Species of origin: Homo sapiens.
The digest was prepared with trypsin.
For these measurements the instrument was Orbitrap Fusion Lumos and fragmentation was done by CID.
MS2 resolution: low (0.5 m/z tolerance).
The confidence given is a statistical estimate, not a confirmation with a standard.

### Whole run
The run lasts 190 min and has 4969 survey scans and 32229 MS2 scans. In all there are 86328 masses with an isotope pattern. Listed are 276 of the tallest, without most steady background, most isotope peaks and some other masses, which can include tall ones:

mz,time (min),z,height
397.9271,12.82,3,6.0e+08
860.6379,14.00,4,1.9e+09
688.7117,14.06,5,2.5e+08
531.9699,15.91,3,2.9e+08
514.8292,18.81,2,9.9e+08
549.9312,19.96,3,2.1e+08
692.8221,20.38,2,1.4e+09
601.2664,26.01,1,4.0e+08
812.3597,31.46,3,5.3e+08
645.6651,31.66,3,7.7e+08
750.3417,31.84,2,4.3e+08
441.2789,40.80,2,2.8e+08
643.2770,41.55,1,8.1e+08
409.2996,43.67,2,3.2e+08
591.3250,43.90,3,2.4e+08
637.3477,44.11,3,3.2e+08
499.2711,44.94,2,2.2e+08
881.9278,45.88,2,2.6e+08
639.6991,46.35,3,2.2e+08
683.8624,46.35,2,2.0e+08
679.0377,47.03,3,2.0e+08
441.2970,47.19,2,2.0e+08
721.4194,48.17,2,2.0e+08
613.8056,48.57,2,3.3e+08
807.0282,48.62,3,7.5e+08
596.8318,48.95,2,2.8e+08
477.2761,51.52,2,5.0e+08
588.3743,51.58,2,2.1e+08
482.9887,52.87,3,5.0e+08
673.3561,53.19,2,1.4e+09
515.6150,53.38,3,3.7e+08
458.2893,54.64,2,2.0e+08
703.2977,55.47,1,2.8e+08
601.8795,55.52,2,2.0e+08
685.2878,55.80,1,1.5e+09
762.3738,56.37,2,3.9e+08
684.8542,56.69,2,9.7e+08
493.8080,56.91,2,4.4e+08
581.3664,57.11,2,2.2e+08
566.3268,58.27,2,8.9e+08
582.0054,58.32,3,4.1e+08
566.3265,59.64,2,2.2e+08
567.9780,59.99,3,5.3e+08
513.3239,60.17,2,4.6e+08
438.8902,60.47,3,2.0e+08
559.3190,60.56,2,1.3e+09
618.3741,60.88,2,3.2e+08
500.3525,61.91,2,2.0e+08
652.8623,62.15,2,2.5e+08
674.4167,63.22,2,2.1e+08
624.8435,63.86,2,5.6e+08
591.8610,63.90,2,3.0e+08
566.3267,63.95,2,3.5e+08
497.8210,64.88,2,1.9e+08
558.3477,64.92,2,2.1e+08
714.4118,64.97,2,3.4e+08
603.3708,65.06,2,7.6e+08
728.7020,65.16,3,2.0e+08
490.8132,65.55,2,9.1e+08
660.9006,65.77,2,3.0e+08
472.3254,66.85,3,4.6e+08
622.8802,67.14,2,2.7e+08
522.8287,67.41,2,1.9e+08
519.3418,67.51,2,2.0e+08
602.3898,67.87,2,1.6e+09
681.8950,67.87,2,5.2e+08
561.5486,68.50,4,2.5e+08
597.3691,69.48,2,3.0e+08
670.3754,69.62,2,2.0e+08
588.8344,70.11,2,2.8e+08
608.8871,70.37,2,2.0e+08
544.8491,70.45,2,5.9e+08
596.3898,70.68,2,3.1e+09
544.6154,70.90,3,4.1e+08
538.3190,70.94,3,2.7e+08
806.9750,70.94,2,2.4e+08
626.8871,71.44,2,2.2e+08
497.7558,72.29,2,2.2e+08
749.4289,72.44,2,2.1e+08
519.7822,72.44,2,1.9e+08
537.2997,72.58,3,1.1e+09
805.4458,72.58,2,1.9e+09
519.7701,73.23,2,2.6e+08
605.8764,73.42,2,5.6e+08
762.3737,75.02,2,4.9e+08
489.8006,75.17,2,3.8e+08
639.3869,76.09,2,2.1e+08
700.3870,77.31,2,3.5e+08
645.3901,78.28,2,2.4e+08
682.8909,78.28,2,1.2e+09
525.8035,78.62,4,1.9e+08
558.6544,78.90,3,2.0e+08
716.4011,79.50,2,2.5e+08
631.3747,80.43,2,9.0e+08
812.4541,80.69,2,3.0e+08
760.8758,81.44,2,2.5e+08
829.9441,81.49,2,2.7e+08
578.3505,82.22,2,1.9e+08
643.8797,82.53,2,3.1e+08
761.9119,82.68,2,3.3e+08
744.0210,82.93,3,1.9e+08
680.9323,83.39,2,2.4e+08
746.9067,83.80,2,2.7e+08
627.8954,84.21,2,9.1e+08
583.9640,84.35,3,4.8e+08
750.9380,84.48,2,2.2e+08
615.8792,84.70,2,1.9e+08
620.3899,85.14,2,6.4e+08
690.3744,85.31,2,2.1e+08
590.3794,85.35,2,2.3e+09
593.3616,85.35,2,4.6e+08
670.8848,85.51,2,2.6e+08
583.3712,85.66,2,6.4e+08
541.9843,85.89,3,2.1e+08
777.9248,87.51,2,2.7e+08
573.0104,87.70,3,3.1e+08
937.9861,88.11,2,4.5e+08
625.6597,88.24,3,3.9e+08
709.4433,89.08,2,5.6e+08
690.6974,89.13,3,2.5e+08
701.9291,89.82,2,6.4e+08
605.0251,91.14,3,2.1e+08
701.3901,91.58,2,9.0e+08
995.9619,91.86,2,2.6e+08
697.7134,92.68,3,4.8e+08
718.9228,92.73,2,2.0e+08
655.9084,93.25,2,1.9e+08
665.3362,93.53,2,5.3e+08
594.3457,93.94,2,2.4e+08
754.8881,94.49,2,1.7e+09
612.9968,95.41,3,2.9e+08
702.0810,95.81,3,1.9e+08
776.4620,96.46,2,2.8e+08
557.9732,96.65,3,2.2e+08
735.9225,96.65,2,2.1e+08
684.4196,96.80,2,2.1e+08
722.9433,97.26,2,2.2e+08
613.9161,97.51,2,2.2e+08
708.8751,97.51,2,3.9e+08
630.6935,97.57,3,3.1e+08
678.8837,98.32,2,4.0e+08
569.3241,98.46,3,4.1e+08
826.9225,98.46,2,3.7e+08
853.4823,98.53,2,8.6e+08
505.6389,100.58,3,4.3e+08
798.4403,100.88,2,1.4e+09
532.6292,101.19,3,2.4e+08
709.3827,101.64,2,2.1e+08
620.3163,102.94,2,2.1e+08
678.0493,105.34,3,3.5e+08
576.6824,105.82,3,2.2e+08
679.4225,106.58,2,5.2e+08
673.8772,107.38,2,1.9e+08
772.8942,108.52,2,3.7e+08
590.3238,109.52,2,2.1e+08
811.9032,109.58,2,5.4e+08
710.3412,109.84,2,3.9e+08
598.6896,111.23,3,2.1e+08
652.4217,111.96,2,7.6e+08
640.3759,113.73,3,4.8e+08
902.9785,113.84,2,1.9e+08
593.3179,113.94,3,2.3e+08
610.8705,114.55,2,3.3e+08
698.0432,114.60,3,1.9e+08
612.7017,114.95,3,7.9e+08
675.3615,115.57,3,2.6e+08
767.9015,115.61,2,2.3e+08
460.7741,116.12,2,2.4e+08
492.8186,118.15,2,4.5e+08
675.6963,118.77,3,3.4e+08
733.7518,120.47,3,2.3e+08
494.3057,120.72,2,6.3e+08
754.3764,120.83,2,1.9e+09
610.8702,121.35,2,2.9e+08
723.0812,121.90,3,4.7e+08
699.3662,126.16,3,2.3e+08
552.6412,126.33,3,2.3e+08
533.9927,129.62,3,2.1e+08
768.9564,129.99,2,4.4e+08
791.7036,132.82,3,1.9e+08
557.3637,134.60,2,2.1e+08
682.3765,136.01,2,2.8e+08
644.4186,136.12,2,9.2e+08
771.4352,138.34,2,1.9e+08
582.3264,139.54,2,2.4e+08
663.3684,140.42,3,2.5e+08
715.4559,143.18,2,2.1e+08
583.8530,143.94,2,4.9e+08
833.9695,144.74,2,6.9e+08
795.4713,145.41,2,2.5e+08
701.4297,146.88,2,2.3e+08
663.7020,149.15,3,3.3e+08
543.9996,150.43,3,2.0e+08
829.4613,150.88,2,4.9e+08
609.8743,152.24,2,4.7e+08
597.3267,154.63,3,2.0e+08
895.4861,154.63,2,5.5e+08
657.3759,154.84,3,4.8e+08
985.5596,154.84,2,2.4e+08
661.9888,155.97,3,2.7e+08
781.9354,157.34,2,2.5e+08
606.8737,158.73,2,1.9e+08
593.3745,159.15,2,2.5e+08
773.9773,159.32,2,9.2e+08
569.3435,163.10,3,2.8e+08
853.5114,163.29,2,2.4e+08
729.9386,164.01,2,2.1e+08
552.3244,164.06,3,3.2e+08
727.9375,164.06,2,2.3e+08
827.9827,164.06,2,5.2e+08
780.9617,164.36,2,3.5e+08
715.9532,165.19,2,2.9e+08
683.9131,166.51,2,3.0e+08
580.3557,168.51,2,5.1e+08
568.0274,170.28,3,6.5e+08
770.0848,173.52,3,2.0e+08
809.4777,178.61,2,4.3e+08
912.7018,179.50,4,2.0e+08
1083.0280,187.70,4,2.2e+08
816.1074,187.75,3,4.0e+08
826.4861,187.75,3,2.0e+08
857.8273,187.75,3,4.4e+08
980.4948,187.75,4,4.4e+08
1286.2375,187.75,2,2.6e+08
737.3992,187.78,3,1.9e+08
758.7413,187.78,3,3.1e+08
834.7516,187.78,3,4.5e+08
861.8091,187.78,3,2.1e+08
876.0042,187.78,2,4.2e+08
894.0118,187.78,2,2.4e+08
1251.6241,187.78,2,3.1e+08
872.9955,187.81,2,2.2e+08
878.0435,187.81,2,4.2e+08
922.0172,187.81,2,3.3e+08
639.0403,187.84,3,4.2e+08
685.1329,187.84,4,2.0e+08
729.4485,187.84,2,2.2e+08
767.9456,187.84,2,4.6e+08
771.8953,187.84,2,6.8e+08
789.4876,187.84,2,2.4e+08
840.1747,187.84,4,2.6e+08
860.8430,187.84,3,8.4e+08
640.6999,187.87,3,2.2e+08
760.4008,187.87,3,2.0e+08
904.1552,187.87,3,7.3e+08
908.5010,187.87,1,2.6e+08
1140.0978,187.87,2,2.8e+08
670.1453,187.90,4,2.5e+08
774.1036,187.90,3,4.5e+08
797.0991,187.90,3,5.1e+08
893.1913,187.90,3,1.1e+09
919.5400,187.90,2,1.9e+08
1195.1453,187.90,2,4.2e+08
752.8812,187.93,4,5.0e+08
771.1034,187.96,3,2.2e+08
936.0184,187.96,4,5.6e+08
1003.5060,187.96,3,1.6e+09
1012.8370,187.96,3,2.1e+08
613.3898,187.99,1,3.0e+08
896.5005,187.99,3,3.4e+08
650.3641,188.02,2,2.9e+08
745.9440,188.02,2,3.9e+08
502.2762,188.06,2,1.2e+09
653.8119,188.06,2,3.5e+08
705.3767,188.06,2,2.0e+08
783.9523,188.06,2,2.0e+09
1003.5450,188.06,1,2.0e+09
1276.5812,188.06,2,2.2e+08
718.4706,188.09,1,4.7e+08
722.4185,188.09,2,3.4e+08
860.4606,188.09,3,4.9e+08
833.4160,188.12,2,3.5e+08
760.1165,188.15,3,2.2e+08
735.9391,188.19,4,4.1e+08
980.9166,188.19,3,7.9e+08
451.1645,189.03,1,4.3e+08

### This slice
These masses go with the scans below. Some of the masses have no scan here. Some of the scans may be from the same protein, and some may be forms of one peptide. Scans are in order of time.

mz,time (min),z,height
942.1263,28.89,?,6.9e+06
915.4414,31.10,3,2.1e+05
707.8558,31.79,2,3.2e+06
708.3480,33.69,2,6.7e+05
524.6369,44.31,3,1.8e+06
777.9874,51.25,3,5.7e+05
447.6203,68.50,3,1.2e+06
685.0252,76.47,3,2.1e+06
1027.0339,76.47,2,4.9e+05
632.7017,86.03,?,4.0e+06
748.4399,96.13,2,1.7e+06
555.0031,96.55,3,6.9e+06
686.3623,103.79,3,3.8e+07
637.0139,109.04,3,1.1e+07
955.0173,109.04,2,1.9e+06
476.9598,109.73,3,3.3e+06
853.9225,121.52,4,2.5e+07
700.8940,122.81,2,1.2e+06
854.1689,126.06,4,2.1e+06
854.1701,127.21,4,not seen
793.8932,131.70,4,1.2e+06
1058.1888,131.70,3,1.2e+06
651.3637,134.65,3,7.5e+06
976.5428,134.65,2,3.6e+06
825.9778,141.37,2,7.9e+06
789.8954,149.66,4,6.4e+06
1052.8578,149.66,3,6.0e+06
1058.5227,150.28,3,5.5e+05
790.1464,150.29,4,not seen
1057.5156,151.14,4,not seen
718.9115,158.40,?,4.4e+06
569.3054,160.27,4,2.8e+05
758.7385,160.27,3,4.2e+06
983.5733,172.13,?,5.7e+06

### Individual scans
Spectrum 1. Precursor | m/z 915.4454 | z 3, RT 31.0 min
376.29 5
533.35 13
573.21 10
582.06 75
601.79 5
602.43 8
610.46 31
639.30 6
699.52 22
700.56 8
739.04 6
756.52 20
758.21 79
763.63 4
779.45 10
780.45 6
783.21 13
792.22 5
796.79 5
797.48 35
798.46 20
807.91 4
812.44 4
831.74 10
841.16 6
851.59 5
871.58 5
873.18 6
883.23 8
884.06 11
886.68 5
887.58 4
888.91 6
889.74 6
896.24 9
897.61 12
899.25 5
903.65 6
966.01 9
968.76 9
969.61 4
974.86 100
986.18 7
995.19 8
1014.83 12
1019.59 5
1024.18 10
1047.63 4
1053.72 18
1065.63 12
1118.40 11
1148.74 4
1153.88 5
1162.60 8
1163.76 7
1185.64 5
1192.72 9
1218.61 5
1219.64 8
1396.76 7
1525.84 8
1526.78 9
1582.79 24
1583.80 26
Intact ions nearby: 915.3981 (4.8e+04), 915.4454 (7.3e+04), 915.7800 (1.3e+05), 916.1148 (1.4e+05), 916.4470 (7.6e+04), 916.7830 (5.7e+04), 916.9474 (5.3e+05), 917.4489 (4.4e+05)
Top candidate: HVTTAEGTPGTTDQEGPPPDGPPEK[+229.1629] (confidence 0.99)
From: AT-rich interactive domain-containing protein 1A (ARID1A, O14497)
Identified fragments: y1+ at 376.29 | y3+ at 602.43 | y4+ at 699.52 | y5+ at 756.52 | y6+ at 871.58 | y7+ at 968.76 | y8+ at 1065.63 | y8++ at 533.35 | y9+ at 1162.60 | y9++ at 582.06 | y10+ at 1219.64 | y10++ at 610.46 | y12++ at 739.04 | y15++ at 897.61 | y17++ at 974.86 | y19++ at 1053.72 | y20++ at 1118.40 | y21++ at 1153.88 | b6+ at 639.30 | b8+ at 797.48 | b14+ at 1396.76 | b15+ at 1525.84 | b15++ at 763.63 | b16+ at 1582.79 | b16++ at 792.22 | b20++ at 995.19 | y8-H2O+ at 1047.63 | b8-H2O+ at 779.45 | b16-H2O++ at 783.21 | b17-H2O++ at 831.74 | b20-H2O++ at 986.18 | b21-H2O++ or b21-NH3++ at 1014.83 | y4+ 13C at 700.56 | b8-H2O+ 13C at 780.45 | b8+ 13C at 798.46 | y7+ 13C at 969.61 | y9+ 13C at 1163.76 | b15+ 13C at 1526.78 | b16+ 13C at 1583.80

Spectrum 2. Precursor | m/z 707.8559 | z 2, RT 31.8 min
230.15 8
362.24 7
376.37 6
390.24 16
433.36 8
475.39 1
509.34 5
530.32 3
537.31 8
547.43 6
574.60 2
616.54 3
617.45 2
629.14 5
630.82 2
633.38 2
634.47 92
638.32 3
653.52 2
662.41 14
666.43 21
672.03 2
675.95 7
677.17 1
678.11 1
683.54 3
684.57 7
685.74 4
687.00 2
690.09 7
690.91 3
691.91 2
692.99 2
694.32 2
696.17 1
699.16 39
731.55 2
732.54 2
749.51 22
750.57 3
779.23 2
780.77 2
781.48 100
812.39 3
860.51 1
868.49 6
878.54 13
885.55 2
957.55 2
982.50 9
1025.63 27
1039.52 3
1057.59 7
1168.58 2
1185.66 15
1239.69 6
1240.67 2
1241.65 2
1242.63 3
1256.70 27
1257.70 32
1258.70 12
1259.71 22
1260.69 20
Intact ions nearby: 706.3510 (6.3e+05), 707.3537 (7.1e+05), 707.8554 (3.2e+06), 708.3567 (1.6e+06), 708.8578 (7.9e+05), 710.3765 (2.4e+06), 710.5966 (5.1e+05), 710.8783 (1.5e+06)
Top candidate: [+229.1629]-C[+57.0215]FEDSNGK[+229.1629] (confidence 0.99)
From: Kinetochore-associated protein DSN1 homolog (DSN1, Q9H410)
Identified fragments: y1+ at 376.37 | y2+ at 433.36 | y3+ at 547.43 | y4+ at 634.47 | y5+ at 749.51 | y6+ at 878.54 | y7+ at 1025.63 | b1+ at 390.24 | b2+ at 537.31 | b3+ at 666.43 | b4+ at 781.48 | b5+ at 868.49 | b6+ at 982.50 | b7+ at 1039.52 | y3-NH3+ at 530.32 | y4-H2O+ at 616.54 | y5-H2O+ at 731.55 | y6-H2O+ at 860.51 | a1+ at 362.24 | a2+ at 509.34 | a3+ at 638.32 | precursor-H2O++ at 699.16 | y5+ 13C at 750.57

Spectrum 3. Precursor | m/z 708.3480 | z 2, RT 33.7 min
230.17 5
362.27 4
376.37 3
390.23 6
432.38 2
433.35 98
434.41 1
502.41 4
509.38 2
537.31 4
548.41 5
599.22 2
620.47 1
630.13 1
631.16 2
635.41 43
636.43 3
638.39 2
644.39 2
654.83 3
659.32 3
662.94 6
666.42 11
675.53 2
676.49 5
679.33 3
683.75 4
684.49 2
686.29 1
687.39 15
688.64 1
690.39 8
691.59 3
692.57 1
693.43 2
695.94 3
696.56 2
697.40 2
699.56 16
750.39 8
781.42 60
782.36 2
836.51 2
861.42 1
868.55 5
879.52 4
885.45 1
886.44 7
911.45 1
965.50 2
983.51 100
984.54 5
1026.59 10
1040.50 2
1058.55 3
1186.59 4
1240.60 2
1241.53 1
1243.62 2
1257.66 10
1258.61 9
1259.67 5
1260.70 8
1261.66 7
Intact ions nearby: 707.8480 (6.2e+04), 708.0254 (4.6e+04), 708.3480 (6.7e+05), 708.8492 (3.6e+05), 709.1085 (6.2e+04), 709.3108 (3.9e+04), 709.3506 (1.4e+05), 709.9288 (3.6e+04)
Compared with scan 2, the neutral mass is about 0.98 Da heavier. Shared peaks include scan 2's b1+, b2+, b3+, b4+, b5+, y1+ and y2+.
Top candidate: [+229.1629]-C[+57.0215]FEDSN[+0.9840]GK[+229.1629] (confidence 0.99)
From: Kinetochore-associated protein DSN1 homolog (DSN1, Q9H410)
Identified fragments: y1+ at 376.37 | y2+ at 433.35 | y3+ at 548.41 | y4+ at 635.41 | y5+ at 750.39 | y6+ at 879.52 | y7+ at 1026.59 | b1+ at 390.23 | b2+ at 537.31 | b3+ at 666.42 | b4+ at 781.42 | b5+ at 868.55 | b6+ at 983.51 | b7+ at 1040.50 | b6-H2O+ at 965.50 | a1+ at 362.27 | a2+ at 509.38 | precursor-H2O++ at 699.56 | y2+ 13C at 434.41 | y4+ 13C at 636.43 | b4+ 13C at 782.36 | b6+ 13C at 984.54

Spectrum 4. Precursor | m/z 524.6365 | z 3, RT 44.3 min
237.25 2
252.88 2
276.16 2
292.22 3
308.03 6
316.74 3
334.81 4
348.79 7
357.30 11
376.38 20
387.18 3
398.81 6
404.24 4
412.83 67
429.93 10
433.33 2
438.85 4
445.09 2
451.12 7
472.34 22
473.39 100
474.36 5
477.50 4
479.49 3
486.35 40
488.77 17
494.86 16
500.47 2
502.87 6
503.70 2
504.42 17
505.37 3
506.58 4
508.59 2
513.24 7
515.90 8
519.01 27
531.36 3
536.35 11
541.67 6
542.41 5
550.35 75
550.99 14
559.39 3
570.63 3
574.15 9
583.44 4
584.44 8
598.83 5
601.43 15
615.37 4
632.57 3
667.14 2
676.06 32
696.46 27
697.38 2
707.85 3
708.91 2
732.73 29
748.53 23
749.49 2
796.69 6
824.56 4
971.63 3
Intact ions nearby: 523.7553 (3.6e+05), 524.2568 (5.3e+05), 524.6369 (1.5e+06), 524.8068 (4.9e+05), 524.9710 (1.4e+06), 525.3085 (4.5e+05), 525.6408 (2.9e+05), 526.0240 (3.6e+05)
Top candidate: [+229.1629]-IESHQFQPK[+229.1629] (confidence 0.99)
From: F-actin-capping protein subunit alpha-1 (CAPZA1, P52907)
Identified fragments: y1+ at 376.38 | y2+ at 473.39 | y3+ at 601.43 | y4+ at 748.53 | y5++ at 438.85 | y7++ at 550.99 | y8++ at 615.37 | b2+ at 472.34 | b3+ at 559.39 | b4+ at 696.46 | b4++ at 348.79 | b5+ at 824.56 | b5++ at 412.83 | b6+ at 971.63 | b6++ at 486.35 | b7++ at 550.35 | b8++ at 598.83 | y3-H2O+ at 583.44 | y3-NH3+ at 584.44 | a3+ at 531.36 | precursor-H2O+++ at 519.01 | y2+ 13C at 474.36 | b4+ 13C at 697.38 | y4+ 13C at 749.49

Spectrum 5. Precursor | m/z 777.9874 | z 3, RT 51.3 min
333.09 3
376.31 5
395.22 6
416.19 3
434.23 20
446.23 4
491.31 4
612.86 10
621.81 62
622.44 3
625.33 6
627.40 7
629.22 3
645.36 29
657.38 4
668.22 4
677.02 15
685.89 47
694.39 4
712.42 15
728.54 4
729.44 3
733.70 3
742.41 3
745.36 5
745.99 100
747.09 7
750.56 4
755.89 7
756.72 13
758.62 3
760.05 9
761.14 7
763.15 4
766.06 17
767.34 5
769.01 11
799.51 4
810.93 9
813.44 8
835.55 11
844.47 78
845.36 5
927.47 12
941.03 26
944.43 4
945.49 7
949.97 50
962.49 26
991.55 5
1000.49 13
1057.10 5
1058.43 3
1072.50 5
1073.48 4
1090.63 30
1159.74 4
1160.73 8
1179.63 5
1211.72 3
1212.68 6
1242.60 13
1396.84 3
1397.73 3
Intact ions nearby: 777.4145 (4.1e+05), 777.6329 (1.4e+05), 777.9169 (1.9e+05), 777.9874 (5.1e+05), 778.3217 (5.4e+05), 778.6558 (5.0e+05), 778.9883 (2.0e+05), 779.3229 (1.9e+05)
Top candidate: NSMTPNPGYQPSMNTSDM[+15.9949]MGR (confidence 0.50) or NSMTPNPGYQPSMNTSDMM[+15.9949]GR (confidence 0.50)
From: AT-rich interactive domain-containing protein 1A (ARID1A, O14497)
Identified fragments (top candidate): y5+ at 625.33 | y6+ at 712.42 | y7+ at 813.44 | y8+ at 927.47 | y9+ at 1058.43 | y11+ at 1242.60 | y11++ at 621.81 | y12++ at 685.89 | y13++ at 767.34 | y15++ at 844.47 | y17++ at 949.97 | y18++ at 1000.49 | b3+ at 333.09 | b4+ at 434.23 | b6+ at 645.36 | b7+ at 742.41 | b8+ at 799.51 | b9+ at 962.49 | b10+ at 1090.63 | b15++ at 810.93 | y11-H2O++ at 612.86 | y12-H2O++ at 677.02 | y15-H2O++ at 835.55 | y17-H2O++ at 941.03 | y18-H2O++ at 991.55 | b4-H2O+ at 416.19 | b6-H2O+ at 627.40 | b9-H2O+ at 944.43 | b9-NH3+ at 945.49 | b10-H2O+ at 1072.50 | b10-H2O+ 13C at 1073.48

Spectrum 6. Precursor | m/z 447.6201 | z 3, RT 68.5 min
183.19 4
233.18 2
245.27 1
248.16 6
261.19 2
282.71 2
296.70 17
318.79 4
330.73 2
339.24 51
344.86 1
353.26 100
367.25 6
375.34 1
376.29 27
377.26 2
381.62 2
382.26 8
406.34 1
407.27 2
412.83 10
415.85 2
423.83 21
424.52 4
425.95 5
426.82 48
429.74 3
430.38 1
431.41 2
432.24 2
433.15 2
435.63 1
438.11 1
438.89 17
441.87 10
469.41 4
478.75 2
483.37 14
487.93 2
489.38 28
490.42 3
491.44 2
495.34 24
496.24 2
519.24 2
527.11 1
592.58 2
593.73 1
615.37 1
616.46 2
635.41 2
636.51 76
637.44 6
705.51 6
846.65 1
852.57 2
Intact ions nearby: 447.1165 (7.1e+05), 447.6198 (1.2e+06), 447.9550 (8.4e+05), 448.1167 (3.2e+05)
Top candidate: [+229.1629]-HQPIFIK[+229.1629] (confidence 0.99)
From: Threonine--tRNA ligase 2, cytoplasmic (TARS3, A2RTX5)
Identified fragments: y1+ at 376.29 | y2+ at 489.38 | y3+ at 636.51 | y3++ at 318.79 | y5+ at 846.65 | y5++ at 423.83 | y6++ at 487.93 | b1+ at 367.25 | b2+ at 495.34 | b2++ at 248.16 | b3++ at 296.70 | b4+ at 705.51 | b4++ at 353.26 | b5+ at 852.57 | b5++ at 426.82 | b6++ at 483.37 | a1+ at 339.24 | precursor-H2O+++ at 441.87 | y1+ 13C at 377.26 | y2+ 13C at 490.42 | b2+ 13C at 496.24 | y3+ 13C at 637.44

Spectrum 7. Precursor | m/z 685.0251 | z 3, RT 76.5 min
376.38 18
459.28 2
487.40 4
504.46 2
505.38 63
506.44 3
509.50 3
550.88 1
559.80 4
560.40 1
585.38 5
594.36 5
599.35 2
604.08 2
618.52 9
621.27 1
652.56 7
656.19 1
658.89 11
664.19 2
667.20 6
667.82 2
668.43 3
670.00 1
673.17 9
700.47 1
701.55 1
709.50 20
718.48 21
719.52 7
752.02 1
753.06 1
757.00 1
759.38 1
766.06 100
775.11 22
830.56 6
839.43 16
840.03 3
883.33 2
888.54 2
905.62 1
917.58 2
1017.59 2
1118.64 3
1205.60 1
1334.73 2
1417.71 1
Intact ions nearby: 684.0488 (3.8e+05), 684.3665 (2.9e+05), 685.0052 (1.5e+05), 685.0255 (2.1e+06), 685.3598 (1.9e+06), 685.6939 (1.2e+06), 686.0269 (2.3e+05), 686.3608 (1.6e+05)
Top candidate: [+229.1629]-LEEGTEETSETLEK[+229.1629] (confidence 0.99)
From: Golgin subfamily A member 3 (GOLGA3, Q08378)
Identified fragments: y1+ at 376.38 | y2+ at 505.38 | y3+ at 618.52 | b6+ at 888.54 | b7+ at 1017.59 | b7++ at 509.50 | b8+ at 1118.64 | b8++ at 559.80 | b10+ at 1334.73 | b12++ at 775.11 | b13++ at 839.43 | y2-H2O+ at 487.40 | b9-H2O++ at 594.36 | b10-H2O++ at 658.89 | b11-H2O++ at 709.50 | b12-H2O++ at 766.06 | y2+ 13C at 506.44

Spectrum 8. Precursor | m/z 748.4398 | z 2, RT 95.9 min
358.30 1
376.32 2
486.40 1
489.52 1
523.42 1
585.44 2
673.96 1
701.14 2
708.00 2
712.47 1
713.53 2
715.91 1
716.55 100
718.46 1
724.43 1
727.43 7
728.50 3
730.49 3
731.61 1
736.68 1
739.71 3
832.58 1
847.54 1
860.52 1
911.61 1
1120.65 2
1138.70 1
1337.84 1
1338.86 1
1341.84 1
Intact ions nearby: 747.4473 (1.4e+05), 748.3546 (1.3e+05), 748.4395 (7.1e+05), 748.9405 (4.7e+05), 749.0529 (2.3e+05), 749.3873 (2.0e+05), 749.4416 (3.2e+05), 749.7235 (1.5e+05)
Top candidate: [+229.1629]-QQVQFM[+15.9949]LK[+229.1629] (confidence 0.90)
From: Microtubule-actin cross-linking factor 1, isoforms 1/2/3/4/5 (MACF1, Q9UPN3)
Identified fragments: y1+ at 376.32 | b5+ at 860.52 | precursor-H2O++ at 739.71

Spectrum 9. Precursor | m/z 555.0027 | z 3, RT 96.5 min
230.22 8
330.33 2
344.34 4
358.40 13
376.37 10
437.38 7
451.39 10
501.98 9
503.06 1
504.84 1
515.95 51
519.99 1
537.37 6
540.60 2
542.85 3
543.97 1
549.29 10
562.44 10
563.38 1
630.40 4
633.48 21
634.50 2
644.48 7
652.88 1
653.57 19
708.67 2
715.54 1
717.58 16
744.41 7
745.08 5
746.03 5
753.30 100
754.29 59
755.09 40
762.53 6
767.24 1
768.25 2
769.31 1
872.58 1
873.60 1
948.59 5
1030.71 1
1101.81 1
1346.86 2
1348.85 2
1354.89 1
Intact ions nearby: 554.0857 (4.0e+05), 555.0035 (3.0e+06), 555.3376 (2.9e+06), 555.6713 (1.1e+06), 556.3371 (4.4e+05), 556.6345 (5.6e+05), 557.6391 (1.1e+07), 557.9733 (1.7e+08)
Top candidate: [+229.1629]-QK[+229.1629]WEAWK[+229.1629] (confidence 0.99)
From: Acyl-CoA-binding domain-containing protein 6 (ACBD6, Q9BR61)
Identified fragments: y1+ at 376.37 | y2+ at 562.44 | y3+ at 633.48 | y4+ at 762.53 | y5+ at 948.59 | y6++ at 653.57 | b2+ at 715.54 | b3++ at 451.39 | b4+ at 1030.71 | b4++ at 515.95 | b5+ at 1101.81 | y4-H2O+ at 744.41 | b1+ or b2++ at 358.40 | precursor-H2O+++ at 549.29 | y2+ 13C at 563.38 | y3+ 13C at 634.50

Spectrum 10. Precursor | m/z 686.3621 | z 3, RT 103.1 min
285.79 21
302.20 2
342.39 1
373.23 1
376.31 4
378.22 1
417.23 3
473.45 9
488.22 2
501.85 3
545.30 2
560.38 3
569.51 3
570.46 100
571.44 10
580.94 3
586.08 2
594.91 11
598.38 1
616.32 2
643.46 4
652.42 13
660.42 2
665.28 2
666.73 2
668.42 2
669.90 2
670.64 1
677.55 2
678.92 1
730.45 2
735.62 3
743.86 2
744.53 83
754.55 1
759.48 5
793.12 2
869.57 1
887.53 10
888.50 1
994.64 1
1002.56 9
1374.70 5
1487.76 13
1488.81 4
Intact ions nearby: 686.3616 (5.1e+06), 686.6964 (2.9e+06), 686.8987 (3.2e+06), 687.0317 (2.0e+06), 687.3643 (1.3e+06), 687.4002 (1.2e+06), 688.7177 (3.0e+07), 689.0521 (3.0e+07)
Top candidate: [+229.1629]-SGGEQAQDWDALPPK[+229.1629] (confidence 0.99)
From: Ribosomal RNA small subunit methyltransferase NEP1 (EMG1, Q92979)
Identified fragments: y1+ at 376.31 | y2+ at 473.45 | y3+ at 570.46 | y3++ at 285.79 | y5+ at 754.55 | b4+ at 560.38 | b6+ at 759.48 | b7+ at 887.53 | b8+ at 1002.56 | b8++ at 501.85 | b9++ at 594.91 | b10++ at 652.42 | b11+ at 1374.70 | b12+ at 1487.76 | b12++ at 744.53 | b13++ at 793.12 | b10-H2O++ at 643.46 | b12-H2O++ at 735.62 | y3+ 13C at 571.44 | b7+ 13C at 888.50 | b12+ 13C at 1488.81

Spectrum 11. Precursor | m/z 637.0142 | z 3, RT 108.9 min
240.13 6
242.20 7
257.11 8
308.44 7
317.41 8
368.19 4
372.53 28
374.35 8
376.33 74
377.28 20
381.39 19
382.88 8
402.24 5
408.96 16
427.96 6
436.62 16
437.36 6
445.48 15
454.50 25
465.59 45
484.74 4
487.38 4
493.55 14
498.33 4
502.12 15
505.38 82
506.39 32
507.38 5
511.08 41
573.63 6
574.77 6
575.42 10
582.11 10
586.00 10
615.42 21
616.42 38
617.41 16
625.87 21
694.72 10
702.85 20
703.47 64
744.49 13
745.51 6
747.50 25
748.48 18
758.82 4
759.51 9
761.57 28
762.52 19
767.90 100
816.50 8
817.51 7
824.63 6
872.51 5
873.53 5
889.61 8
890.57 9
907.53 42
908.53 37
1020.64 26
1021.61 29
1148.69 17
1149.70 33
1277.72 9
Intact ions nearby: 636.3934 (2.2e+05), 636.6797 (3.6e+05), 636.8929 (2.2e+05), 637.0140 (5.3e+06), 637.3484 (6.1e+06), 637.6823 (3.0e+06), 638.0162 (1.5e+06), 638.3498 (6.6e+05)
Top candidate: [+229.1629]-FEQLC[+57.0215]LQQQEK[+229.1629] (confidence 0.99)
From: Microtubule-actin cross-linking factor 1, isoforms 1/2/3/4/5 (MACF1, Q9UPN3)
Identified fragments: y1+ at 376.33 | y2+ at 505.38 | y3++ at 317.41 | y4+ at 761.57 | y4++ at 381.39 | y5+ at 889.61 | y7++ at 582.11 | b4+ at 747.50 | b4++ at 374.35 | b5+ at 907.53 | b5++ at 454.50 | b6+ at 1020.64 | b6++ at 511.08 | b7+ at 1148.69 | b7++ at 574.77 | y2-H2O+ at 487.38 | y3-H2O+ at 615.42 | y4-NH3+ at 744.49 | y5-NH3+ at 872.51 | y5++ or b5-H2O++ at 445.48 | y6++ or b6-H2O++ at 502.12 | b3-H2O+ or y3-NH3+ at 616.42 | b9++ or y9++ at 702.85 | y4-NH3+ 13C at 745.51

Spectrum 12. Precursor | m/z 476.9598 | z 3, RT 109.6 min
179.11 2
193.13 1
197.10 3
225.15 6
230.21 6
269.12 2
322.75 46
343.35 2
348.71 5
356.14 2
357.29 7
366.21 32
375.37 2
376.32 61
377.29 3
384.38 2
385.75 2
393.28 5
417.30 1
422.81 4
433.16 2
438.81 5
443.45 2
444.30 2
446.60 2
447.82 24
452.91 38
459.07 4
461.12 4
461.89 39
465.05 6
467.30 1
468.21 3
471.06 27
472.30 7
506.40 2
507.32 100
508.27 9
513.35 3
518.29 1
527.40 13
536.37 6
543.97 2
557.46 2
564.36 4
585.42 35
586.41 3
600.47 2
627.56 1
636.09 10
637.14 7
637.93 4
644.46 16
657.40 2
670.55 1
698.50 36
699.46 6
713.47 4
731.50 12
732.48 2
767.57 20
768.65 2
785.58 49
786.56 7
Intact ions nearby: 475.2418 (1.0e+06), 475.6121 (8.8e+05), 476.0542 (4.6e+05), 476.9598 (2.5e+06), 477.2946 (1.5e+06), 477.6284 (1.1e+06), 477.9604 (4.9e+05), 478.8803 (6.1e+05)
Top candidate: [+229.1629]-IEIISHMK[+229.1629] (confidence 0.99)
From: Microtubule-actin cross-linking factor 1, isoforms 1/2/3/4/5 (MACF1, Q9UPN3)
Identified fragments: y1+ at 376.32 | y2+ at 507.32 | y3+ at 644.46 | y3++ at 322.75 | y4+ at 731.50 | y4++ at 366.21 | y5++ at 422.81 | y7++ at 543.97 | b3+ at 585.42 | b4+ at 698.50 | b5+ at 785.58 | b5++ at 393.28 | b6++ at 461.89 | b7++ at 527.40 | y4-H2O+ at 713.47 | b5-H2O+ at 767.57 | b6-H2O++ at 452.91 | a2+ at 444.30 | y1+ 13C at 377.29 | y2+ 13C at 508.27 | b3+ 13C at 586.41 | b4+ 13C at 699.46 | y4+ 13C at 732.48 | b5-H2O+ 13C at 768.65 | b5+ 13C at 786.56

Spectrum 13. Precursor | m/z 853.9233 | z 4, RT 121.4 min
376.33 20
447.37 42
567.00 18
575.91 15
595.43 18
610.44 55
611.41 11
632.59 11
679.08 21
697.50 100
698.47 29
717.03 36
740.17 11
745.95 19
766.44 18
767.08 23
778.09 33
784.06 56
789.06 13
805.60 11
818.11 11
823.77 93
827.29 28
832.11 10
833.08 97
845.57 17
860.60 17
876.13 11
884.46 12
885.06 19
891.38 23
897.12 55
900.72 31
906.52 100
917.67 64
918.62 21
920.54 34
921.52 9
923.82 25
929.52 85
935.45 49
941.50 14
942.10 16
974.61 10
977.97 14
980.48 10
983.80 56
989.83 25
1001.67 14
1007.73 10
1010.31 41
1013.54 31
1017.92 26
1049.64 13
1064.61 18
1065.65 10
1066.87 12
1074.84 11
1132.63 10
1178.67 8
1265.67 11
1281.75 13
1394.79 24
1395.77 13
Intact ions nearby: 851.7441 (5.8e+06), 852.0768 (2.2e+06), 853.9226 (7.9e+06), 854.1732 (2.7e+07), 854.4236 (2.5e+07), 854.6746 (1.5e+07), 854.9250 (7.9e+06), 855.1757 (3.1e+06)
Top candidate: [+229.1629]-TTYPIDETMIHNGPPHNSNFGYSYAK[+229.1629] (confidence 0.99)
From: GDP-L-fucose synthase (GFUS, Q13630)
Identified fragments: y1+ at 376.33 | y2+ at 447.37 | y3+ at 610.44 | y4+ at 697.50 | y5+ at 860.60 | y6+ at 917.67 | y7+ at 1064.61 | y8+ at 1178.67 | y9+ at 1265.67 | y14++ at 884.46 | y15++ at 941.50 | y16++ at 1010.31 | y17++ at 1066.87 | y19+++ at 789.06 | b3+ at 595.43 | b5+ at 805.60 | b6+ at 920.54 | b7+ at 1049.64 | b9+ at 1281.75 | b10+ at 1394.79 | b11++ at 766.44 | b12++ at 823.77 | b14++ at 900.72 | b16+++ at 679.08 | b17++ at 1074.84 | b17+++ at 717.03 | b19+++ at 784.06 | b20+++ at 833.08 | b22+++ at 906.52 | b23+++ at 935.45 | b24+++ at 989.83 | b25+++ at 1013.54 | y3+ 13C at 611.41 | y4+ 13C at 698.47 | y6+ 13C at 918.62 | b6+ 13C at 921.52 | y7+ 13C at 1065.65 | b10+ 13C at 1395.77

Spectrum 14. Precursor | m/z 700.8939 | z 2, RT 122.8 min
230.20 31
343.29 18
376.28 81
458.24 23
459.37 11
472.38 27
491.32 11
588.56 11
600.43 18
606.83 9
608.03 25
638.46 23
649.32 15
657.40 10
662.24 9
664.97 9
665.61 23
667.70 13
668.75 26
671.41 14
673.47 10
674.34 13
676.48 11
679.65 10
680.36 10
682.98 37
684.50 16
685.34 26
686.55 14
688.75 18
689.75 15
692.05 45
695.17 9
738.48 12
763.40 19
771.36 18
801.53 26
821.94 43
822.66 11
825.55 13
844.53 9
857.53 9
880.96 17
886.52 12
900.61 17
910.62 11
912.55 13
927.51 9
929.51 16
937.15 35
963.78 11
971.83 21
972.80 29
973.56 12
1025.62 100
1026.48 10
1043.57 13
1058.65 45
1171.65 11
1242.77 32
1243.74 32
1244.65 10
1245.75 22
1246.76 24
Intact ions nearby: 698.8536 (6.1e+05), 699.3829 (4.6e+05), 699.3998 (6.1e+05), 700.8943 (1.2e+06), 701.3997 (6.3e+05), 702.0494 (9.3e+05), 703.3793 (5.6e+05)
Top candidate: [+229.1629]-IEQYFDK[+229.1629] (confidence 0.99)
From: Sterile alpha motif domain-containing protein 9-like (SAMD9L, Q8IVG5)
Identified fragments: y1+ at 376.28 | y2+ at 491.32 | y3+ at 638.46 | y4+ at 801.53 | y5+ at 929.51 | y6+ at 1058.65 | b1+ at 343.29 | b2+ at 472.38 | b3+ at 600.43 | b4+ at 763.40 | b5+ at 910.62 | b6+ at 1025.62 | y5-NH3+ at 912.55 | precursor-H2O++ at 692.05 | b6+ 13C at 1026.48

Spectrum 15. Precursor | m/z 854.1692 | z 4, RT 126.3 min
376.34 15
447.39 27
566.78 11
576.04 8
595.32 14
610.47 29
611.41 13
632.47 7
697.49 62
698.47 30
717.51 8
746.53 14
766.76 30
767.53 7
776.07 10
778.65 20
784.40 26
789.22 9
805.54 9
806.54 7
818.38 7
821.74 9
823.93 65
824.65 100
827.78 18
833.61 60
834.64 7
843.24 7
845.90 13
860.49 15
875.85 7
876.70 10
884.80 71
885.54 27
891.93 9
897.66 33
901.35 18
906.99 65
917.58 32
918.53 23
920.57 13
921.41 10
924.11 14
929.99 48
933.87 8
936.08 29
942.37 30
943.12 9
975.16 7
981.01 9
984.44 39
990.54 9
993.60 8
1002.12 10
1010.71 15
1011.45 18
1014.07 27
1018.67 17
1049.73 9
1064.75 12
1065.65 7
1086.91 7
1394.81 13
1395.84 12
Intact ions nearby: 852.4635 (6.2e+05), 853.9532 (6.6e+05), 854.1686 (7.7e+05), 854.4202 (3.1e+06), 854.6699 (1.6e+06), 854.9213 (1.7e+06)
Compared with scan 13, the neutral mass is about 0.98 Da heavier. The peaks in common include scan 13's y3+, y4+, y5+, y6+, y7+, y14++, y16++ and y19+++.
Top candidate: [+229.1629]-TTYPIDETMIHN[+0.9840]GPPHNSNFGYSYAK[+229.1629] (confidence 0.85) or anything else (confidence 0.15)
From: GDP-L-fucose synthase (GFUS, Q13630)
Identified fragments: y1+ at 376.34 | y2+ at 447.39 | y3+ at 610.47 | y4+ at 697.49 | y5+ at 860.49 | y6+ at 917.58 | y7+ at 1064.75 | y14++ at 884.80 | y15++ at 942.37 | y16++ at 1010.71 | y19+++ at 789.22 | b3+ at 595.32 | b5+ at 805.54 | b6+ at 920.57 | b7+ at 1049.73 | b10+ at 1394.81 | b11++ at 766.76 | b12++ at 823.93 | b14++ at 901.35 | b19+++ at 784.40 | y3+ 13C at 611.41 | y4+ 13C at 698.47 | y6+ 13C at 918.53 | b6+ 13C at 921.41 | y7+ 13C at 1065.65 | b10+ 13C at 1395.84

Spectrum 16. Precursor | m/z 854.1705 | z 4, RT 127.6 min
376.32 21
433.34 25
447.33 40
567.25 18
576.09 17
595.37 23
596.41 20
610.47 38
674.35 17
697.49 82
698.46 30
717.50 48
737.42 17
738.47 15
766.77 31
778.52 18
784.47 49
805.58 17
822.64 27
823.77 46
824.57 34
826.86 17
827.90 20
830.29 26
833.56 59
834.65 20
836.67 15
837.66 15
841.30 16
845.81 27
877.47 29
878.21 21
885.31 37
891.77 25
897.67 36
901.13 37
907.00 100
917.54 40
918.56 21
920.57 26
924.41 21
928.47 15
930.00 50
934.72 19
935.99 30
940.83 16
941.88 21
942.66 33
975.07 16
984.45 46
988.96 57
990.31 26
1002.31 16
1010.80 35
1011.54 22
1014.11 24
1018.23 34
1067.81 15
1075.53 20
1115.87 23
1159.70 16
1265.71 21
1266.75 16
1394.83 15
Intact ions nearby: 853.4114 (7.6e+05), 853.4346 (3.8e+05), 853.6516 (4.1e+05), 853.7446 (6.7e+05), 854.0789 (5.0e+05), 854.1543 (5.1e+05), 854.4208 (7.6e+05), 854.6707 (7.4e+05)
The same precursor as scan 15. The peaks in common include that scan's b19+++, y1+, y2+, y3+, y4+, y6+, y15++ and y16++.
Top candidate: [+229.1629]-TTYPIDETMIHN[+0.9840]GPPHNSNFGYSYAK[+229.1629] (confidence 0.90)
From: GDP-L-fucose synthase (GFUS, Q13630)
Identified fragments: y1+ at 376.32 | y2+ at 447.33 | y3+ at 610.47 | y4+ at 697.49 | y6+ at 917.54 | y9+ at 1265.71 | y15++ at 941.88 | y16++ at 1010.80 | b3+ at 595.37 | b5+ at 805.58 | b6+ at 920.57 | b10+ at 1394.83 | b11++ at 766.77 | b14++ at 901.13 | b16++ at 1018.23 | b17+++ at 717.50 | b19+++ at 784.47 | b20+++ at 833.56 | b4-H2O+ or y16+++ at 674.35 | y4+ 13C at 698.46 | y6+ 13C at 918.56 | y9+ 13C at 1266.75

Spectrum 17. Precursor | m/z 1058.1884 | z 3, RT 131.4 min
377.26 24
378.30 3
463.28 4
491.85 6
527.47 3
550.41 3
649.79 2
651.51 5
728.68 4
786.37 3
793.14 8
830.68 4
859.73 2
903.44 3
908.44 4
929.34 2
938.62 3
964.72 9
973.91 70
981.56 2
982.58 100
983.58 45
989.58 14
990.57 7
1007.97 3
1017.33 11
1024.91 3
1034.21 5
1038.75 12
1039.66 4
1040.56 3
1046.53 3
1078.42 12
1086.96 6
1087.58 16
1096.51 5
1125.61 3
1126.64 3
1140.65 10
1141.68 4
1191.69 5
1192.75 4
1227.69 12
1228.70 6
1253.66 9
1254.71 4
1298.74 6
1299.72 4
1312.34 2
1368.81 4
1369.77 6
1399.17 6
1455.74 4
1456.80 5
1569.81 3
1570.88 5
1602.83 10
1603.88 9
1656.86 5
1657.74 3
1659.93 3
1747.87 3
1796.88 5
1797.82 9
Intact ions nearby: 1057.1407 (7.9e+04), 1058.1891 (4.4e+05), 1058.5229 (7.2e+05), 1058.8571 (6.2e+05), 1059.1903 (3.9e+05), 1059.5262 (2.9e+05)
Top candidate: [+229.1629]-FPPPQELSQDSFGSQASSAPSM[+15.9949]TSSK[+229.1629] (confidence 0.99)
From: AT-rich interactive domain-containing protein 1A (ARID1A, O14497)
Identified fragments: y3+ at 550.41 | y4+ at 651.51 | y7+ at 982.58 | y7++ at 491.85 | y8++ at 527.47 | y9+ at 1140.65 | y10+ at 1227.69 | y11+ at 1298.74 | y14+ at 1570.88 | y15++ at 859.73 | b1+ at 377.26 | b7+ at 1038.75 | b8+ at 1125.61 | b10+ at 1368.81 | b11+ at 1455.74 | b12+ at 1602.83 | b13+ at 1659.93 | b13++ at 830.68 | b16++ at 973.91 | b17++ at 1017.33 | b23++ at 1312.34 | b16-H2O++ at 964.72 | b1+ 13C at 378.30 | y7+ 13C at 983.58 | b7+ 13C at 1039.66 | y9+ 13C at 1141.68 | y10+ 13C at 1228.70 | y11+ 13C at 1299.72 | b12+ 13C at 1603.88

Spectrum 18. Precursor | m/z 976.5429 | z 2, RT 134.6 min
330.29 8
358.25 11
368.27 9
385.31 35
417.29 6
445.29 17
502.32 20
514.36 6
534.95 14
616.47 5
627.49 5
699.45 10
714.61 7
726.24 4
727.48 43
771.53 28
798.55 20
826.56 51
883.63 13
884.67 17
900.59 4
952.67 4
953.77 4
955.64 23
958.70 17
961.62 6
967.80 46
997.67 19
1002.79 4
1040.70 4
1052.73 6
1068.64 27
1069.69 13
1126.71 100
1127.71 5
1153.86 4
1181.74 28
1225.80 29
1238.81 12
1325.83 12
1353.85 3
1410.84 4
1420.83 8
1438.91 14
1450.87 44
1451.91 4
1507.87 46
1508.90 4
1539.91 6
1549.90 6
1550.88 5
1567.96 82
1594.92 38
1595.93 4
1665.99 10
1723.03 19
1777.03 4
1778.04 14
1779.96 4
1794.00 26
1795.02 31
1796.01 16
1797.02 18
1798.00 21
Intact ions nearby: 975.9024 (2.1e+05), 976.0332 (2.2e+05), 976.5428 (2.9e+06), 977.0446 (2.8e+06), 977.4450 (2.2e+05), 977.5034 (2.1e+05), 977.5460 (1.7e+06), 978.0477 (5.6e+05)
Top candidate: [+229.1629]-GASGPQVGNALGSLEPLR (confidence 0.99)
From: Actin-related protein 5 (ACTR5, Q9H9F9)
Identified fragments: y3+ at 385.31 | y4+ at 514.36 | y5+ at 627.49 | y6+ at 714.61 | y7+ at 771.53 | y8+ at 884.67 | y9+ at 955.64 | y10+ at 1069.69 | y11+ at 1126.71 | y12+ at 1225.80 | y13+ at 1353.85 | y14+ at 1450.87 | y14++ at 726.24 | y15+ at 1507.87 | y16+ at 1594.92 | y17+ at 1665.99 | b2+ at 358.25 | b3+ at 445.29 | b4+ at 502.32 | b6+ at 727.48 | b7+ at 826.56 | b8+ at 883.63 | b9+ at 997.67 | b10+ at 1068.64 | b11+ at 1181.74 | b12+ at 1238.81 | b13+ at 1325.83 | b14+ at 1438.91 | b15+ at 1567.96 | b17+ at 1778.04 | y3-NH3+ at 368.27 | y10-NH3+ at 1052.73 | b14-H2O+ at 1420.83 | b15-H2O+ at 1549.90 | a2+ at 330.29 | a3+ at 417.29 | a6+ at 699.45 | a7+ at 798.55 | a10+ at 1040.70 | a14+ at 1410.84 | a15+ at 1539.91 | precursor-H2O++ at 967.80 | y11+ 13C at 1127.71 | y14+ 13C at 1451.91 | y15+ 13C at 1508.90 | y16+ 13C at 1595.93

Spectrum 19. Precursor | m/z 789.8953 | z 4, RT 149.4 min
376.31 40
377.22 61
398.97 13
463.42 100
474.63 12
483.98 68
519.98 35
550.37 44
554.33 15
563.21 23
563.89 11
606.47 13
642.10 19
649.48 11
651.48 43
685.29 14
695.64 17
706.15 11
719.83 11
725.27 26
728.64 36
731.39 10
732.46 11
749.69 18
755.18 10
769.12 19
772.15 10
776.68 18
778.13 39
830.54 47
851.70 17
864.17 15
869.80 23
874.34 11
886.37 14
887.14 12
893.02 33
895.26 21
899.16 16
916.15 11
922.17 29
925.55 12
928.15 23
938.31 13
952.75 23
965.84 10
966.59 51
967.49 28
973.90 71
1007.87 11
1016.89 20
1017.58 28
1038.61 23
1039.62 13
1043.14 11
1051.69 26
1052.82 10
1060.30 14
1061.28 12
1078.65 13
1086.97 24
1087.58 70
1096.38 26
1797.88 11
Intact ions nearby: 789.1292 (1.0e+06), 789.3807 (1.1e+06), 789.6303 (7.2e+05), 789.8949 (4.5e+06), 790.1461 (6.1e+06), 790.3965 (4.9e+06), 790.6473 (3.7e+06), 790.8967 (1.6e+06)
Relative to scan 17, this peptide measures about 15.99 Da lighter. The peaks in common include scan 17's b1+, b7+, b13++, b16++, y3+ and y4+. Shifted by that mass, divided by the ion's charge: that scan's y7+ to 966.59, y7++ to 483.98, y15++ to 851.70.
Top candidate: [+229.1629]-FPPPQELSQDSFGSQASSAPSMTSSK[+229.1629] (confidence 0.99)
From: AT-rich interactive domain-containing protein 1A (ARID1A, O14497)
Identified fragments: y1+ at 376.31 | y2+ at 463.42 | y3+ at 550.37 | y4+ at 651.48 | y7+ at 966.59 | y7++ at 483.98 | y10++ at 606.47 | y11++ at 642.10 | y12++ at 706.15 | y13++ at 749.69 | y14++ at 778.13 | y15++ at 851.70 | y16++ at 895.26 | y17++ at 952.75 | b1+ at 377.22 | b6+ at 925.55 | b7+ at 1038.61 | b11++ at 728.64 | b13++ at 830.54 | b14++ at 874.34 | b15++ at 938.31 | b16++ at 973.90 | b19++ at 1096.38 | y14-H2O++ at 769.12 | b17++ or y18++ at 1016.89 | b18-H2O++ or y19-NH3++ at 1051.69 | y7+ 13C at 967.49 | b7+ 13C at 1039.62

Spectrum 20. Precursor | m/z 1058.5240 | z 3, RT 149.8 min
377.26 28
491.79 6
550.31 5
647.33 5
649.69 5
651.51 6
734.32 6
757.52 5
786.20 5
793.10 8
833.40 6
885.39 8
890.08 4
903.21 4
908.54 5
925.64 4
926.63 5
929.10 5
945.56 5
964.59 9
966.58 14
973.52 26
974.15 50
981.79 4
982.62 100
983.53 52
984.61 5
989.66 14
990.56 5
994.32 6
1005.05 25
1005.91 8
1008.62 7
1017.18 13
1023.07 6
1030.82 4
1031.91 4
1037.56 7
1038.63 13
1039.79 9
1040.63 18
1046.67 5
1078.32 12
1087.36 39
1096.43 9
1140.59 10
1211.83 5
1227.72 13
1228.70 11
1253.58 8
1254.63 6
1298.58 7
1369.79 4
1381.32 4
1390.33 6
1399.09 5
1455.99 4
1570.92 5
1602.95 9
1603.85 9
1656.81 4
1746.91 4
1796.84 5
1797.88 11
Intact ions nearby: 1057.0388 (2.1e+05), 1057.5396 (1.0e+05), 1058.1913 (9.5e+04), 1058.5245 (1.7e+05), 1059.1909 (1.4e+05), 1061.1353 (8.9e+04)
Top candidate: [+229.1629]-FPPPQELSQDSFGSQASSAPSM[+15.9949]TSSK[+229.1629] as its M+1 isotope (confidence 0.99)
From: AT-rich interactive domain-containing protein 1A (ARID1A, O14497)
Identified fragments: y3+ at 550.31 | y4+ at 651.51 | y6+ at 885.39 | y7+ at 982.62 | y7++ at 491.79 | y9+ at 1140.59 | y10+ at 1227.72 | y11+ at 1298.58 | y13++ at 757.52 | y14+ at 1570.92 | y14++ at 786.20 | y16++ at 903.21 | b1+ at 377.26 | b6+ at 925.64 | b7+ at 1038.63 | b12+ at 1602.95 | b14+ at 1746.91 | b16++ at 973.52 | b17++ at 1017.18 | b19++ at 1096.43 | b6-NH3+ at 908.54 | b15-H2O++ at 929.10 | b19-H2O++ at 1087.36 | y7-H2O+ or b16-H2O++ at 964.59 | y7+ 13C at 983.53 | b7+ 13C at 1039.79 | y10+ 13C at 1228.70 | b12+ 13C at 1603.85

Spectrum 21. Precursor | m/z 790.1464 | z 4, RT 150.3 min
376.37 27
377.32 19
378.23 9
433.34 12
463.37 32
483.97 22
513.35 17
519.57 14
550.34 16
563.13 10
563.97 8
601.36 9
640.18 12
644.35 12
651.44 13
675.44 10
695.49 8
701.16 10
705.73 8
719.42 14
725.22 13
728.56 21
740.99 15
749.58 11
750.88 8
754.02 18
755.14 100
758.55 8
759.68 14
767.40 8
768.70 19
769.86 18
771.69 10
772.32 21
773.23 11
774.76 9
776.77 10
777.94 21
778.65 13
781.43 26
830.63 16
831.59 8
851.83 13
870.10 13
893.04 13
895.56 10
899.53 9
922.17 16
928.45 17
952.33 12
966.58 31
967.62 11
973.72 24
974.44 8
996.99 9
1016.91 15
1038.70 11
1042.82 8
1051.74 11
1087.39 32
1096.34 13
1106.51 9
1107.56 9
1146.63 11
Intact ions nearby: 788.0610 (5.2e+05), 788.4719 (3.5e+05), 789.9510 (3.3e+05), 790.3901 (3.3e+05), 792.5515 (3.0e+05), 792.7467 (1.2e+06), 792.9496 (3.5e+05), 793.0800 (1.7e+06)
Top candidate: [+229.1629]-FPPPQELSQDSFGSQASSAPSMTSSK[+229.1629] as its M+1 isotope (confidence 0.99)
From: AT-rich interactive domain-containing protein 1A (ARID1A, O14497)
Identified fragments: y1+ at 376.37 | y2+ at 463.37 | y3+ at 550.34 | y4+ at 651.44 | y7+ at 966.58 | y7++ at 483.97 | y12++ at 705.73 | y13++ at 749.58 | y14++ at 777.94 | b7+ at 1038.70 | b13++ at 830.63 | b16++ at 973.72 | b19++ at 1096.34 | b19-H2O++ at 1087.39 | y7+ 13C at 967.62

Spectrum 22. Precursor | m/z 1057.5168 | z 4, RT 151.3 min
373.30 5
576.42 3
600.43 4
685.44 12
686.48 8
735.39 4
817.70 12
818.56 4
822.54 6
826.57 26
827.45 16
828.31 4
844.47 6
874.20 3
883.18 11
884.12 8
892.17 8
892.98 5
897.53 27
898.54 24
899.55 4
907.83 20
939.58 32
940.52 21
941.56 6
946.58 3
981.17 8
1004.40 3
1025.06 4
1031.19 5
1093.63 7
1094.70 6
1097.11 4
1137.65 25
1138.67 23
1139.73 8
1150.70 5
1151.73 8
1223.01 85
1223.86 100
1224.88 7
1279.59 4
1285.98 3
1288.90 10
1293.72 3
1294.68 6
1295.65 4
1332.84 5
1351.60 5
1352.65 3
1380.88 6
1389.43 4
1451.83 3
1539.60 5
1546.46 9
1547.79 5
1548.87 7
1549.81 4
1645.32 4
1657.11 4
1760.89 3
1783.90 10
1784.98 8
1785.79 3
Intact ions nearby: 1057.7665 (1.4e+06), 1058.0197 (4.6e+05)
Top candidate: [+229.1629]-GPESPELPTPSENSMPPGLSTPTASQEGAGPVPDPSQPTR as its M+1 isotope (confidence 0.85) or anything else (confidence 0.15)
From: [F-actin]-monooxygenase MICAL1 (MICAL1, Q8TDZ2)
Identified fragments: y3+ at 373.30 | y6+ at 685.44 | y8+ at 897.53 | y10+ at 1093.63 | y11+ at 1150.70 | y19++ at 946.58 | y22++ at 1097.11 | y25++ at 1223.01 | b4+ at 600.43 | b6+ at 826.57 | b7+ at 939.58 | b9+ at 1137.65 | b13-NH3+ at 1547.79 | b6+ 13C at 827.45 | b7+ 13C at 940.52 | y10+ 13C at 1094.70 | b9+ 13C at 1138.67

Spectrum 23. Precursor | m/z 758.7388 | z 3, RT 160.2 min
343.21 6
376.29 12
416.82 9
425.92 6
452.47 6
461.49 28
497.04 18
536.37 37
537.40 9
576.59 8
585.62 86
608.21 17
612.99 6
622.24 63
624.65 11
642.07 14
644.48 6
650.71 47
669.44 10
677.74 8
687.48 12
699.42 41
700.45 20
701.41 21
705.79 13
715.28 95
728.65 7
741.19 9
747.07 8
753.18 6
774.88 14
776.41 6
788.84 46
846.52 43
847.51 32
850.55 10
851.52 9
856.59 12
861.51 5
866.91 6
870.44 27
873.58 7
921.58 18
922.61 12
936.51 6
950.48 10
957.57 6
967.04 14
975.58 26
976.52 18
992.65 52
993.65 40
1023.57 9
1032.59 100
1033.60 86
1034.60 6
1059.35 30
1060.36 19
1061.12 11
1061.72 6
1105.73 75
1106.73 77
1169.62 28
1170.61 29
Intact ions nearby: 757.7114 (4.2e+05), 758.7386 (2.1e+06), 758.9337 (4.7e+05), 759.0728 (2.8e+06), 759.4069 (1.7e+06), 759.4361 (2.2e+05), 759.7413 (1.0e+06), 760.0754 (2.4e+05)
Top candidate: [+229.1629]-LSLGSYAALHGEFYC[+57.0215]K[+229.1629] (confidence 0.99)
From: LIM domain-containing protein 2 (LIMD2, Q9BT23)
Identified fragments: y1+ at 376.29 | y2+ at 536.37 | y3+ at 699.42 | y4+ at 846.52 | y5+ at 975.58 | y6+ at 1032.59 | y7+ at 1169.62 | y7++ at 585.62 | y8++ at 642.07 | y9++ at 677.74 | b1+ at 343.21 | b5+ at 687.48 | b6+ at 850.55 | b6++ at 425.92 | b7+ at 921.58 | b7++ at 461.49 | b8+ at 992.65 | b8++ at 497.04 | b9+ at 1105.73 | b10++ at 622.24 | b11++ at 650.71 | b12++ at 715.28 | b13++ at 788.84 | b14++ at 870.44 | b5-H2O+ at 669.44 | b10-H2O++ at 612.99 | y2+ 13C at 537.40 | y3+ 13C at 700.45 | b7+ 13C at 922.61 | y5+ 13C at 976.52 | b8+ 13C at 993.65

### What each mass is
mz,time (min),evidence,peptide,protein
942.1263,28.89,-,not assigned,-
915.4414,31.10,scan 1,HVTTAEGTPGTTDQEGPPPDGPPEK[+229.1629],ARID1A
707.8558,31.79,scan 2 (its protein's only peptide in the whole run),[+229.1629]-C[+57.0215]FEDSNGK[+229.1629],DSN1 (rests on one peptide)
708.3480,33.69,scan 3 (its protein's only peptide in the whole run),[+229.1629]-C[+57.0215]FEDSN[+0.9840]GK[+229.1629],DSN1 (rests on one peptide)
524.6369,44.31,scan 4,[+229.1629]-IESHQFQPK[+229.1629],CAPZA1
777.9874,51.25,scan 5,NSMTPNPGYQPSMNTSDM[+15.9949]MGR (site uncertain),ARID1A
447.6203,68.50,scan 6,[+229.1629]-HQPIFIK[+229.1629],TARS3
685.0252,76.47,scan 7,[+229.1629]-LEEGTEETSETLEK[+229.1629],GOLGA3
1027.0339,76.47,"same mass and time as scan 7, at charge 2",[+229.1629]-LEEGTEETSETLEK[+229.1629],GOLGA3
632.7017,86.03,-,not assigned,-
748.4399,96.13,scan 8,[+229.1629]-QQVQFM[+15.9949]LK[+229.1629],MACF1
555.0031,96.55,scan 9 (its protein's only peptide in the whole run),[+229.1629]-QK[+229.1629]WEAWK[+229.1629],ACBD6 (rests on one peptide)
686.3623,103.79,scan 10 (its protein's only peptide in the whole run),[+229.1629]-SGGEQAQDWDALPPK[+229.1629],EMG1 (rests on one peptide)
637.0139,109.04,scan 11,[+229.1629]-FEQLC[+57.0215]LQQQEK[+229.1629],MACF1
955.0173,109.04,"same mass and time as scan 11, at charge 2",[+229.1629]-FEQLC[+57.0215]LQQQEK[+229.1629],MACF1
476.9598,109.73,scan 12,[+229.1629]-IEIISHMK[+229.1629],MACF1
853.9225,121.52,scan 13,[+229.1629]-TTYPIDETMIHNGPPHNSNFGYSYAK[+229.1629],GFUS
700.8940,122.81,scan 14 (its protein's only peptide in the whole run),[+229.1629]-IEQYFDK[+229.1629],SAMD9L (rests on one peptide)
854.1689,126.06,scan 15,[+229.1629]-TTYPIDETMIHN[+0.9840]GPPHNSNFGYSYAK[+229.1629],GFUS
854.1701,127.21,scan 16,[+229.1629]-TTYPIDETMIHN[+0.9840]GPPHNSNFGYSYAK[+229.1629],GFUS
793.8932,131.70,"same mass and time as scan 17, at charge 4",[+229.1629]-FPPPQELSQDSFGSQASSAPSM[+15.9949]TSSK[+229.1629],ARID1A
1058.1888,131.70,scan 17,[+229.1629]-FPPPQELSQDSFGSQASSAPSM[+15.9949]TSSK[+229.1629],ARID1A
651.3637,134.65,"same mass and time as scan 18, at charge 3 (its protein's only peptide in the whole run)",[+229.1629]-GASGPQVGNALGSLEPLR,ACTR5 (rests on one peptide)
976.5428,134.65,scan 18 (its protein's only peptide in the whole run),[+229.1629]-GASGPQVGNALGSLEPLR,ACTR5 (rests on one peptide)
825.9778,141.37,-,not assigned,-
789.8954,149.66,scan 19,[+229.1629]-FPPPQELSQDSFGSQASSAPSMTSSK[+229.1629],ARID1A
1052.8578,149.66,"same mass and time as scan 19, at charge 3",[+229.1629]-FPPPQELSQDSFGSQASSAPSMTSSK[+229.1629],ARID1A
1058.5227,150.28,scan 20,[+229.1629]-FPPPQELSQDSFGSQASSAPSM[+15.9949]TSSK[+229.1629] as its M+1 isotope,ARID1A
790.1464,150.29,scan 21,[+229.1629]-FPPPQELSQDSFGSQASSAPSMTSSK[+229.1629] as its M+1 isotope,ARID1A
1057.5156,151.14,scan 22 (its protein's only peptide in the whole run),[+229.1629]-GPESPELPTPSENSMPPGLSTPTASQEGAGPVPDPSQPTR as its M+1 isotope,MICAL1 (rests on one peptide)
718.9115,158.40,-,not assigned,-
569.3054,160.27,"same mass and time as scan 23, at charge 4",[+229.1629]-LSLGSYAALHGEFYC[+57.0215]K[+229.1629],LIMD2
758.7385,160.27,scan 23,[+229.1629]-LSLGSYAALHGEFYC[+57.0215]K[+229.1629],LIMD2
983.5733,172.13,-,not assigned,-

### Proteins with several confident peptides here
- Scans 1, 5, 17, 19, 20 and 21: 3 peptides of AT-rich interactive domain-containing protein 1A (ARID1A, O14497). These scans cover residues 597-622, 1203-1223 and 1881-1905 of its 2285 residues.
- Scans 8, 11 and 12: 3 peptides of Microtubule-actin cross-linking factor 1, isoforms 1/2/3/4/5 (MACF1, Q9UPN3). These scans cover residues 2922-2929, 4202-4212 and 4618-4625 of its 7388 residues.